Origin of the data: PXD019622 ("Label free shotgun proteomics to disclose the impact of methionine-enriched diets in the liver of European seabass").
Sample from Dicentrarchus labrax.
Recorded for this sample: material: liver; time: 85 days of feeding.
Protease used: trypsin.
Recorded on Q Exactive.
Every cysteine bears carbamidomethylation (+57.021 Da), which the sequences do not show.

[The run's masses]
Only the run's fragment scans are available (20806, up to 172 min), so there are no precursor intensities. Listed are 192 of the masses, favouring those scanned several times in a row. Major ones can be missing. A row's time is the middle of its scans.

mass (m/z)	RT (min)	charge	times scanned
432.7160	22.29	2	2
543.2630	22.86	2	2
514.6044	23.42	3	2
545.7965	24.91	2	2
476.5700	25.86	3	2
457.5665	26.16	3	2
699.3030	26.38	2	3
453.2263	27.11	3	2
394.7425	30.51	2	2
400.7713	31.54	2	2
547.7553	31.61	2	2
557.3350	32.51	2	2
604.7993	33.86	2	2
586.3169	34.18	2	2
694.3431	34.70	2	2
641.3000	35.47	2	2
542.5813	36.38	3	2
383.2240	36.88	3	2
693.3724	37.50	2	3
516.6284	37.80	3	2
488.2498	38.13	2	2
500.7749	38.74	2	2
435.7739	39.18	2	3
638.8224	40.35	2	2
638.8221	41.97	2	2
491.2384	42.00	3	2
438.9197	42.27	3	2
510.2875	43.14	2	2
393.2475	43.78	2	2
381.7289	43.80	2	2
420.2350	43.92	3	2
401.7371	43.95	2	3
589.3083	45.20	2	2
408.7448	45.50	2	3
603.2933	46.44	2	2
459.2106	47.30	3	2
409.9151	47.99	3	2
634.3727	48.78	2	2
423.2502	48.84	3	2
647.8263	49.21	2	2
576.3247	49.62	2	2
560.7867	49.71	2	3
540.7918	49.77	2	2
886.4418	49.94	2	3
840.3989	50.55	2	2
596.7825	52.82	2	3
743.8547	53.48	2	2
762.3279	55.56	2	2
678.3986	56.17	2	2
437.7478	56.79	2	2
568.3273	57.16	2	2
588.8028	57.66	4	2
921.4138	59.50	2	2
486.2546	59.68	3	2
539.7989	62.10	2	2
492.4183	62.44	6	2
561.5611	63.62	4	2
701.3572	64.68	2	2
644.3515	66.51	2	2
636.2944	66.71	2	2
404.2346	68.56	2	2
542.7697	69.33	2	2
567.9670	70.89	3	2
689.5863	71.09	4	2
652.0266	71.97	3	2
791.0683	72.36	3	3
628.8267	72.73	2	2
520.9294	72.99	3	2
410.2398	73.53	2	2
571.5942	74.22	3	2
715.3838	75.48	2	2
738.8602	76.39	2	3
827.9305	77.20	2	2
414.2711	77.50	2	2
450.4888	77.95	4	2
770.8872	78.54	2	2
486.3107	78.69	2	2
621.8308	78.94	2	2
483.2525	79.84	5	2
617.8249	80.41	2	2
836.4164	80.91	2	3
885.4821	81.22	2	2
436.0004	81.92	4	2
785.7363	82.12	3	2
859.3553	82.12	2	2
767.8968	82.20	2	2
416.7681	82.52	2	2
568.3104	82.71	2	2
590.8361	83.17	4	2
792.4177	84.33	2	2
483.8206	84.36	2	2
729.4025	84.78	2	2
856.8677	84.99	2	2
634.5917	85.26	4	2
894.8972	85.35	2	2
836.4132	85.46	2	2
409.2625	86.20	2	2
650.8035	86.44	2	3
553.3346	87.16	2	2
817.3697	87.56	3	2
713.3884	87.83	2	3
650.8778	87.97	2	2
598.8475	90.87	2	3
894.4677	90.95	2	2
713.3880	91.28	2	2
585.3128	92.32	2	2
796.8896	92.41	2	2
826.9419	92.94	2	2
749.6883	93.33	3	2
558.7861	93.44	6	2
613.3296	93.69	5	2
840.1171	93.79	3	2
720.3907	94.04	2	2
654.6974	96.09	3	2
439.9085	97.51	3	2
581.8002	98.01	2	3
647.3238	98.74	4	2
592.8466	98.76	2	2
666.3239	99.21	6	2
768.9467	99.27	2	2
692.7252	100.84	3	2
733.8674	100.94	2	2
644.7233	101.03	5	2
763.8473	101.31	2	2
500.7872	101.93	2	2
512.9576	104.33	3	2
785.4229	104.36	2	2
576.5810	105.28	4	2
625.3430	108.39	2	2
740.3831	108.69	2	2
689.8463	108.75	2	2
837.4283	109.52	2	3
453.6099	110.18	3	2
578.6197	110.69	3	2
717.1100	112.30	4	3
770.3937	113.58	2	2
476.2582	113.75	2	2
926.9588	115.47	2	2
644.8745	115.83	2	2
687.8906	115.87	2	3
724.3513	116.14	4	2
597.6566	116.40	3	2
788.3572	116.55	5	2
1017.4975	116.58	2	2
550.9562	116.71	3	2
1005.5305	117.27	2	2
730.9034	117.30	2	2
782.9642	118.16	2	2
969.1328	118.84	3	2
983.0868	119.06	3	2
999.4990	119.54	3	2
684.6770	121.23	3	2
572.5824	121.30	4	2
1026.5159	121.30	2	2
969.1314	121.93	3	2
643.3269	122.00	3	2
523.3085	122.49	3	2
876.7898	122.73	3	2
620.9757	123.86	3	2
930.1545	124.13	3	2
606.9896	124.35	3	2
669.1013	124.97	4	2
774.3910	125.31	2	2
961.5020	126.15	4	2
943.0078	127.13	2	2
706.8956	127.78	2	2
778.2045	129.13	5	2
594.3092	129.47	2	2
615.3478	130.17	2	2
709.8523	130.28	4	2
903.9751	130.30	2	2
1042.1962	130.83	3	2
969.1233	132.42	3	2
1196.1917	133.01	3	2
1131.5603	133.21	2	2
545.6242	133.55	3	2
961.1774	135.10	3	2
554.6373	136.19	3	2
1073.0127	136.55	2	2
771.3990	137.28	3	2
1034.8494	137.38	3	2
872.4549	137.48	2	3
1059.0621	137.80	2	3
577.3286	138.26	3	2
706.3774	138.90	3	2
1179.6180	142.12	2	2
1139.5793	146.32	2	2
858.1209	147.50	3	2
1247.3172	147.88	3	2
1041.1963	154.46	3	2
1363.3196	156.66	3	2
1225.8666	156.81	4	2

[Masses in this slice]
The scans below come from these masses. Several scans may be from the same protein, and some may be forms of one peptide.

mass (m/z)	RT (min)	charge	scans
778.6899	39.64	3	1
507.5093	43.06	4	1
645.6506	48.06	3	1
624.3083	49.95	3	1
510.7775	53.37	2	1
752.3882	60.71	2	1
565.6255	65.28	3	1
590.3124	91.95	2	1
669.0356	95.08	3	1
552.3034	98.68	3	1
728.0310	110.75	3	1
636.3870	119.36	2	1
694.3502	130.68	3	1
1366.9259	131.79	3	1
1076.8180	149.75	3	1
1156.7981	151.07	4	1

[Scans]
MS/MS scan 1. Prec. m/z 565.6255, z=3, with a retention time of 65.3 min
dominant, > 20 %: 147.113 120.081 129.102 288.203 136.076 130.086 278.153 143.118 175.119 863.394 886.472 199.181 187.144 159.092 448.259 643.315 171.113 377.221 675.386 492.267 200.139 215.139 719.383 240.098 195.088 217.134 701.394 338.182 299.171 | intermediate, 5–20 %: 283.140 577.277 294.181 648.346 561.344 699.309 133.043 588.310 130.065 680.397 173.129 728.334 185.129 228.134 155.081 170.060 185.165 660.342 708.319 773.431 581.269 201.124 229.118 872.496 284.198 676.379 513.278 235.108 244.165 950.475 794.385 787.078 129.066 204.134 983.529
Putative IDs: none found

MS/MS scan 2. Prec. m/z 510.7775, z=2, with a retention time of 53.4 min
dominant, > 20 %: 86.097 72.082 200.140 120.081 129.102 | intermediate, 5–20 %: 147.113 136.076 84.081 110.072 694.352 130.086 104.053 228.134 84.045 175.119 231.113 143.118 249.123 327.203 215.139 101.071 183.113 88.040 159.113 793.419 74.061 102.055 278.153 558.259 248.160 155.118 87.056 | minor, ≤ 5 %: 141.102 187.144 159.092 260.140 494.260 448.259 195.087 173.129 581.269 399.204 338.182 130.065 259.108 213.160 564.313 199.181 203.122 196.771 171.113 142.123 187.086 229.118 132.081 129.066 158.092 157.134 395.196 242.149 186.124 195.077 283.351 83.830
Putative IDs:
#1 NLVLNEYR: 0.95
Interpreted peaks: 72.082: imm(V); 84.045: imm(E-H2O); 86.097: imm(L/I); 87.056: a1; 102.055: imm(E); 136.076: imm(Y); 158.092: y1-NH3; 175.119: y1; 200.140: a2; 213.160: int LV; 228.134: b2; 327.203: b3; 338.182: y2; 581.269: y4; 694.352: y5; 793.419: y6

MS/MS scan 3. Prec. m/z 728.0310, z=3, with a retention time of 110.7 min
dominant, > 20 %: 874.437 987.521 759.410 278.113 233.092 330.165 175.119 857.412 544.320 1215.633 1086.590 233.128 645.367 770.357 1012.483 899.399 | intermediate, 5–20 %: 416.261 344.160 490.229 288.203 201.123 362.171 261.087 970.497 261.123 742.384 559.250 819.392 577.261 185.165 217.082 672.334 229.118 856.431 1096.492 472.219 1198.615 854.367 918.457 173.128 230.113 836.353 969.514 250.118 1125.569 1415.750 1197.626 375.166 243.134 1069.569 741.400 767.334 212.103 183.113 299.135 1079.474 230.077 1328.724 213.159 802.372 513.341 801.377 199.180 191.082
Putative IDs:
#1 YNPYTQSIEVLDNTQQLR: 0.99
Interpreted peaks: 173.128: int SI-CO; 175.119: y1; 183.113: int SI-H2O; 185.165: int VL-CO; 201.123: int SI; 212.103: int NP; 213.159: int VL; 229.118: int EV; 230.077: int DN; 230.113: int TQ; 233.128: int PY-CO; 243.134: int IE; 250.118: a2; 261.087: b2-NH3; 261.123: int PY; 278.113: b2; 288.203: y2; 330.165: int SIE; 344.160: int PYT-H2O; 362.171: int PYT; 375.166: b3; 416.261: y3; 490.229: int PYTQ; 544.320: y4; 577.261: int PYTQS; 645.367: y5; 741.400: y6-H2O; 742.384: y6-NH3; 759.410: y6; 767.334: b6; 836.353: b7-H2O; 854.367: b7; 856.431: y7-H2O; 857.412: y7-NH3; 874.437: y7; 969.514: y8-H2O; 970.497: y8-NH3; 987.521: y8; 1069.569: y9-NH3; 1079.474: b9-NH3; 1086.590: y9; 1096.492: b9; 1197.626: y10-H2O; 1198.615: y10-NH3; 1215.633: y10; 1328.724: y11; 1415.750: y12

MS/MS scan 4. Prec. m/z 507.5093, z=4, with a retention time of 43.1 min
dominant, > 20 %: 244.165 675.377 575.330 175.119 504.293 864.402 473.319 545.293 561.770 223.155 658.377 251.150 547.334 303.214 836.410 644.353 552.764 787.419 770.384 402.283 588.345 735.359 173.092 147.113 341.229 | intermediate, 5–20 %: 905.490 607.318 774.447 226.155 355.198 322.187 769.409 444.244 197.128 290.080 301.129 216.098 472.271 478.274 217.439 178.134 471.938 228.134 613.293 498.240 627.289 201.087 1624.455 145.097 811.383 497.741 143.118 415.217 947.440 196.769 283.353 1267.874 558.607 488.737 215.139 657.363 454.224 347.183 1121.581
Putative IDs:
#1 HLNLEYHSQMVSDAVKR: 0.99
Interpreted peaks: 175.119: y1; 223.155: a2; 251.150: b2; 303.214: y2; 347.183: b3-H2O; 402.283: y3; 444.244: y8-H2O++; 454.224: b7++; 473.319: y4; 478.274: b4; 488.737: b8-H2O++; 497.741: b8++; 498.240: b8++ 13C; 552.764: b9-H2O++; 561.770: b9++; 588.345: y5; 607.318: b5; 627.289: b10++; 657.363: y6-H2O; 675.377: y6; 770.384: b6; 774.447: y7; 905.490: y8

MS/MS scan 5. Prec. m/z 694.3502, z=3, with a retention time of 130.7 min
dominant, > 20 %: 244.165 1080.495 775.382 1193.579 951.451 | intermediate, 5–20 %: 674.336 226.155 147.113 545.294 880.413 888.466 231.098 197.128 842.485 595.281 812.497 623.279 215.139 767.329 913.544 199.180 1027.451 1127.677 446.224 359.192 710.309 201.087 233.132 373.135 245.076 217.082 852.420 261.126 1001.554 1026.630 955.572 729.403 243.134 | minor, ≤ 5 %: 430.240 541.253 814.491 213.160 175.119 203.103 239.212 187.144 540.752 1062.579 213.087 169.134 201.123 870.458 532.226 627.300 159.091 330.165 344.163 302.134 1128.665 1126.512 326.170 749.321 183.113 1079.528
Putative IDs:
#1 DEQLHSGLAELLTEVSDPK: 0.99
Interpreted peaks: 147.113: y1; 187.144: int LT-CO; 197.128: int LT-H2O; 201.087: int AE; 203.103: int TE-CO; 213.087: int DP; 215.139: int LT; 217.082: a2; 226.155: y2-H2O; 231.098: int TE; 243.134: int EL; 244.165: y2; 245.076: b2; 302.134: int VSD; 330.165: int TEV; 359.192: y3; 373.135: b3; 446.224: y4; 540.752: b10++; 541.253: b10++ 13C; 545.294: y5; 595.281: a5; 623.279: b5; 674.336: y6; 710.309: b6; 749.321: b7-H2O; 767.329: b7; 775.382: y7; 852.420: a8; 870.458: y8-H2O; 880.413: b8; 888.466: y8; 951.451: b9; 1001.554: y9; 1080.495: b10; 1193.579: b11

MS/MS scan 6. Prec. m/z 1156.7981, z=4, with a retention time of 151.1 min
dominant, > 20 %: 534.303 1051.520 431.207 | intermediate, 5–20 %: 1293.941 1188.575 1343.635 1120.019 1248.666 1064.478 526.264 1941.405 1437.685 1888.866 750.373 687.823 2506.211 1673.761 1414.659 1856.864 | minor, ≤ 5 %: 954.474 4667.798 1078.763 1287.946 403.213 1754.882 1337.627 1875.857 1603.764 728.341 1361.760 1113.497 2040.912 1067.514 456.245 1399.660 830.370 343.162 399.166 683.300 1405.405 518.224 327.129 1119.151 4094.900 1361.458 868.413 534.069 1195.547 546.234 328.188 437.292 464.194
Putative IDs:
#1 DTVPWFPNDIQDLDRFANQILSYGSELDADHPGFTDPVYR: 0.60
#2 none of these: 0.40
Interpreted peaks: 327.129: int PND; 343.162: int NDI; 431.207: int PWF; 518.224: int PGFTD; 526.264: y9++; 534.303: y4; 683.300: int PNDIQD; 687.823: y12++; 728.341: b6-H2O; 750.373: y6; 954.474: y8; 1051.520: y9; 1064.478: b18-NH3++; 1120.019: y20++; 1188.575: y10; 1875.857: y17

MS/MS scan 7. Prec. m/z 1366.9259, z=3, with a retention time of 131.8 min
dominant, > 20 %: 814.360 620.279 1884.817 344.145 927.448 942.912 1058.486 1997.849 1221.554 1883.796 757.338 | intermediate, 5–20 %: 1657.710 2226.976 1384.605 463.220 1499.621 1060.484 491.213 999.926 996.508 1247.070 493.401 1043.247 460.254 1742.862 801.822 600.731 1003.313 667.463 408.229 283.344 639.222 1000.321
Putative IDs: no confident match

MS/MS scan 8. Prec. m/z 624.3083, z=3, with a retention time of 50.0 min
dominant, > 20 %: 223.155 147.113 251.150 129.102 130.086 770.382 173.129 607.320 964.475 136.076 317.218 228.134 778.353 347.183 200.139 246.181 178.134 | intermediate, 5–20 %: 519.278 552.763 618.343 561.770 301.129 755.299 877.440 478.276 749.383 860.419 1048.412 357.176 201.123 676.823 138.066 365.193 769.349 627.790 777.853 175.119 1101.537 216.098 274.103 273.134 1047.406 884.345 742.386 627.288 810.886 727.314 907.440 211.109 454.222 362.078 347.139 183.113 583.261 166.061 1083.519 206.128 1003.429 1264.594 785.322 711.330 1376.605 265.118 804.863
Relative to scan 4, the neutral mass is about 156.11 Da lighter. Shared peaks include scan 4's b2, b4, b5, b6, b7++, b9++ and b10++. Shifted by that mass: scan 4's y2 to 147.113 (y1 here), y3 to 246.181 (y2 here), y4 to 317.218 (y3 here), y6 to 519.278 (y5 here), y7 to 618.343 (y6 here).
Putative IDs:
#1 HLNLEYHSQMVSDAVK: 0.99
Interpreted peaks: 129.102: y1-H2O; 130.086: y1-NH3; 136.076: imm(Y); 147.113: y1; 200.139: int LN-CO; 216.098: int SQ; 223.155: a2; 228.134: int LN; 246.181: y2; 251.150: b2; 273.134: int YH-CO; 274.103: int SDA; 301.129: int YH; 317.218: y3; 347.139: int SQM; 347.183: b3-H2O; 357.176: int NLE; 365.193: b3; 454.222: b7++; 478.276: b4; 519.278: y5; 552.763: b9-H2O++; 561.770: b9++; 607.320: b5; 618.343: y6; 627.288: b10++; 627.790: b10++ 13C; 676.823: b11++; 711.330: b12-H2O++; 742.386: a6; 749.383: y7; 770.382: b6; 777.853: b13++; 804.863: b14-NH3++; 810.886: y14++; 860.419: y8-NH3; 877.440: y8; 907.440: b7; 964.475: y9; 1083.519: y10-H2O; 1101.537: y10; 1264.594: y11; 1376.605: y12-NH3

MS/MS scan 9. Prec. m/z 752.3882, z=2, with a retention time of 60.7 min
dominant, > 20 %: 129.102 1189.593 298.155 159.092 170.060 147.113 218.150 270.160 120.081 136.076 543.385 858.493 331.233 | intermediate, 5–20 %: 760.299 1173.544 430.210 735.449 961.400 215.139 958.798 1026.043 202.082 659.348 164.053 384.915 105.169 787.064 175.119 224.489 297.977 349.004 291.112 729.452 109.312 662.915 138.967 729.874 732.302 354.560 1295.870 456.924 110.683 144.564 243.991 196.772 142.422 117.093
Putative IDs: unknown

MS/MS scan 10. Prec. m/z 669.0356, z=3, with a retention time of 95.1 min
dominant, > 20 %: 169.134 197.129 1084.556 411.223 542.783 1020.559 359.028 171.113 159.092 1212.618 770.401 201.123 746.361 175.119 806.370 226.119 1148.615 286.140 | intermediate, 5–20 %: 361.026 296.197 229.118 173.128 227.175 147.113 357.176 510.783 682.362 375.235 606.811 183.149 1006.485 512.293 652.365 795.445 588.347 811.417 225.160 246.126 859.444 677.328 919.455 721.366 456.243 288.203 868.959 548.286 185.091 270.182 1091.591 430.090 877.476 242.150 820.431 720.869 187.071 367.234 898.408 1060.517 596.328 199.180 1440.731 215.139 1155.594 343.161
Putative IDs:
#1 LGVPVVDIGAPQLSM[Oxidation]HSIR: 0.99
Interpreted peaks: 171.113: b2; 175.119: y1; 226.119: int GAP; 242.150: int IGA; 270.182: b3; 286.140: int DIG; 288.203: y2; 296.197: int VPV; 357.176: int DIGA; 367.234: b4; 375.235: y3; 411.223: int PVVD; 510.783: y9-CH4SO++; 512.293: y4; 542.783: y9++; 606.811: y11++; 682.362: y6-CH4SO; 720.869: y13++; 721.366: y13++ 13C; 746.361: y6; 770.401: y14++; 795.445: y7-CH4SO; 811.417: y15-NH3++; 859.444: y7; 1020.559: y9-CH4SO; 1084.556: y9; 1091.591: y10-CH4SO; 1148.615: y11-CH4SO; 1155.594: y10; 1212.618: y11; 1440.731: y13

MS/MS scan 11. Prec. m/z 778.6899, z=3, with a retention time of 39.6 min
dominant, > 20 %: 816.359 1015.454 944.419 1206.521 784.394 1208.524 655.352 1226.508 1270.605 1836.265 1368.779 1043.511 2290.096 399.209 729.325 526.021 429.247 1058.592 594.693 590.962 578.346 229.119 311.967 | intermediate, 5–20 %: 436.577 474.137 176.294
Putative IDs:
#1 RNPTSVECFDLAQSNSEHSR: 0.90
Interpreted peaks: 229.119: int VE; 399.209: y3; 655.352: b6; 729.325: y6; 784.394: b7; 816.359: y7; 944.419: b8; 1015.454: y9; 1206.521: b10

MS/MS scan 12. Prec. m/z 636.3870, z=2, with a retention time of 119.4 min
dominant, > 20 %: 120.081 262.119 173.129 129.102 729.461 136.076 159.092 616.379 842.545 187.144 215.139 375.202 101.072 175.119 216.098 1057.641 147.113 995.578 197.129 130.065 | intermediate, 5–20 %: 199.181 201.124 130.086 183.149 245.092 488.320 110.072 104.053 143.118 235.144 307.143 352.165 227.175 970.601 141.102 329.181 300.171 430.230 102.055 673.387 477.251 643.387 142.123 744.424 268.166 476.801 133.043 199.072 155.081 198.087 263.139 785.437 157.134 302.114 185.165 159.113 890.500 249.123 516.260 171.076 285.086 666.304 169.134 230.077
Putative IDs:
#1 LTSQLLQSLLR: 0.99
Interpreted peaks: 101.072: imm(Q); 175.119: y1; 187.144: a2; 197.129: b2-H2O; 215.139: b2; 329.181: int SQL; 430.230: b4; 476.801: y8-H2O++; 488.320: y4; 616.379: y5; 729.461: y6; 842.545: y7; 970.601: y8; 1057.641: y9

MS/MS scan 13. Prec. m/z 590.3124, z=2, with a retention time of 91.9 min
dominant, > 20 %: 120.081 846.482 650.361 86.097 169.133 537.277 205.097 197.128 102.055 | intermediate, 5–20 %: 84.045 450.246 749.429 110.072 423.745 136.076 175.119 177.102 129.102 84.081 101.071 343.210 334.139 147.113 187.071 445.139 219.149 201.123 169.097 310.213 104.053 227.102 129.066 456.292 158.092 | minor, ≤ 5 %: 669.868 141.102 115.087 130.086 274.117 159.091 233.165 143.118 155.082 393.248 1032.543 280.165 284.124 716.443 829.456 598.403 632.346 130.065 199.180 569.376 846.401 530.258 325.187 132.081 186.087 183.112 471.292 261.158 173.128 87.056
Putative IDs:
#1 FGEPVLSGFAR: 0.99
Interpreted peaks: 84.045: imm(E-H2O); 86.097: imm(L/I); 102.055: imm(E); 120.081: imm(F); 158.092: y1-NH3; 169.133: int PV-CO; 173.128: int LS-CO; 175.119: y1; 177.102: a2; 183.112: int LS-H2O; 187.071: int GE; 197.128: int PV; 201.123: int LS; 205.097: b2; 227.102: int EP; 284.124: int GEP; 310.213: int PVL; 334.139: b3; 423.745: y8++; 450.246: y4; 530.258: b5; 537.277: y5; 632.346: y6-H2O; 650.361: y6; 749.429: y7; 829.456: y8-NH3; 846.482: y8; 1032.543: y10

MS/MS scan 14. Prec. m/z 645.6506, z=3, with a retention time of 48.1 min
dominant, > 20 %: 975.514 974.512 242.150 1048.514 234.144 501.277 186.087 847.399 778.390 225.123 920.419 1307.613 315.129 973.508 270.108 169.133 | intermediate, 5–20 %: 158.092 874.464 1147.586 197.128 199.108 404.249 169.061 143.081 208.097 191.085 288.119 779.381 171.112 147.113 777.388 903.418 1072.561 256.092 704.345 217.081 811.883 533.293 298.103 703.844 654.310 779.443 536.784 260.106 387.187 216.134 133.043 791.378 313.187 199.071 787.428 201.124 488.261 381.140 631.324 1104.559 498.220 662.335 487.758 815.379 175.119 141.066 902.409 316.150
Putative IDs:
#1 LQASEVCVKEEEEGLSK: 0.99
Interpreted peaks: 133.043: imm(C(cam)); 147.113: y1; 216.134: y2-H2O; 225.123: b2-NH3; 234.144: y2; 242.150: b2; 270.108: int ASE-H2O; 288.119: int ASE; 313.187: b3; 316.150: int SEV; 387.187: y7-H2O++; 404.249: y4; 533.293: y5; 654.310: y11++; 662.335: y6; 703.844: y12++; 704.345: y12++ 13C; 791.378: y7; 811.883: y14++; 847.399: y15++; 902.409: y8-H2O; 920.419: y8; 1048.514: y9; 1147.586: y10; 1307.613: y11

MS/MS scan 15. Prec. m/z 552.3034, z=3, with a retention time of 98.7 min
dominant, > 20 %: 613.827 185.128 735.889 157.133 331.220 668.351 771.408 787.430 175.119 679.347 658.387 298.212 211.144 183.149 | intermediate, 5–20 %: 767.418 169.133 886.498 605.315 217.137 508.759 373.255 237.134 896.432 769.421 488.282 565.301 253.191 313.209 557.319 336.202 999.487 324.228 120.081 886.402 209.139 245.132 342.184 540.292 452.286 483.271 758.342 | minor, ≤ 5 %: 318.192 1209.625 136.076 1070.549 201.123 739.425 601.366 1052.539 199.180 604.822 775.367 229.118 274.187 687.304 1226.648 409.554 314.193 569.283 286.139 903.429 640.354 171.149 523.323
Putative IDs:
#1 IALMPLLQAEEDRR: 0.99
Interpreted peaks: 157.133: a2; 175.119: y1; 183.149: int PL-CO; 185.128: b2; 211.144: int PL; 217.137: int LM-CO; 245.132: int LM; 298.212: b3; 313.209: y2-H2O; 314.193: y2-NH3; 324.228: int PLL; 331.220: y2; 342.184: int LMP; 452.286: int PLLQ; 508.759: y8++; 523.323: int PLLQA; 565.301: y9++; 604.822: y10-H2O++; 605.315: y10-NH3++; 613.827: y10++; 679.347: y11++; 687.304: y5-NH3; 735.889: y12++; 758.342: y6-NH3; 771.408: y13++; 775.367: y6; 886.402: y7-NH3; 903.429: y7; 999.487: y8-NH3; 1209.625: y10-NH3; 1226.648: y10

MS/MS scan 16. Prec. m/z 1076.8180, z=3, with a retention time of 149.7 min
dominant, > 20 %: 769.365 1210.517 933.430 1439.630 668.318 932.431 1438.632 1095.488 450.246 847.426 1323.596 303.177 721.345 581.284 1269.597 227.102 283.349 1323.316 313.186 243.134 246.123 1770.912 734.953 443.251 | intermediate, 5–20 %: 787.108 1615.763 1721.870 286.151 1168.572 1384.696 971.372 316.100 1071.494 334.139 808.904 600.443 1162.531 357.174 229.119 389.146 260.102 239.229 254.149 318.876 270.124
Putative IDs:
#1 AALETANDDLGLAFDSWDLDYYTSMFQR: 0.90
Interpreted peaks: 229.119: int DL; 243.134: int LE; 286.151: y2-NH3; 303.177: y2; 334.139: int AFD; 389.146: int DSW; 450.246: y3; 581.284: y4; 668.318: y5; 769.365: y6; 932.431: y7; 933.430: y7 13C; 1071.494: b11; 1095.488: y8; 1210.517: y9; 1323.596: y10; 1438.632: y11; 1439.630: y11 13C

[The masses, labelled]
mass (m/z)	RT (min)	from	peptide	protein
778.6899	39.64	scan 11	RNPTSVECFDLAQSNSEHSR	pfas
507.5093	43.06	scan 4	HLNLEYHSQMVSDAVKR	IDH3B
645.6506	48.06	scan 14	LQASEVCVKEEEEGLSK	pfas
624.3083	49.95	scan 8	HLNLEYHSQMVSDAVK	IDH3B
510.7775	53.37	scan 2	NLVLNEYR	Polyribonucleotide nucleotidyltransferase 1, mitochondrial (A0A8P4GA33)
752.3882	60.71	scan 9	unlabelled	-
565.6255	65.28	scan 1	unlabelled	-
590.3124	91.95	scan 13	FGEPVLSGFAR	pfas
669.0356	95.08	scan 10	LGVPVVDIGAPQLSM[Oxidation]HSIR	dnpep
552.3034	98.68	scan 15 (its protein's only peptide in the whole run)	IALMPLLQAEEDRR	ndufa13 (rests on one peptide)
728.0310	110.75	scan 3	YNPYTQSIEVLDNTQQLR	pah
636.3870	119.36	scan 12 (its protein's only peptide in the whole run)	LTSQLLQSLLR	tRNA (32-2'-O)-methyltransferase regulator THADA (A0A8P4KSA4) (rests on one peptide)
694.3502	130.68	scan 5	DEQLHSGLAELLTEVSDPK	serpinh1a
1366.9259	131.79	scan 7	unlabelled	-
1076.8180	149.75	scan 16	AALETANDDLGLAFDSWDLDYYTSMFQR	pfas
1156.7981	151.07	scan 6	DTVPWFPNDIQDLDRFANQILSYGSELDADHPGFTDPVYR (uncertain)	pah, if the peptide is right

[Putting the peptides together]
- Scans 4 and 8: 2 peptides of Isocitrate dehydrogenase [NAD] subunit, mitochondrial (IDH3B, E6ZG05). These scans cover residues 335-351 of its 386 residues.
- Scans 11, 13, 14 and 16: 4 peptides of Phosphoribosylformylglycinamidine synthase (pfas, A0A8C4HLA2). These scans cover residues 178-205, 208-227, 394-404 and 1012-1028 of its 1318 residues.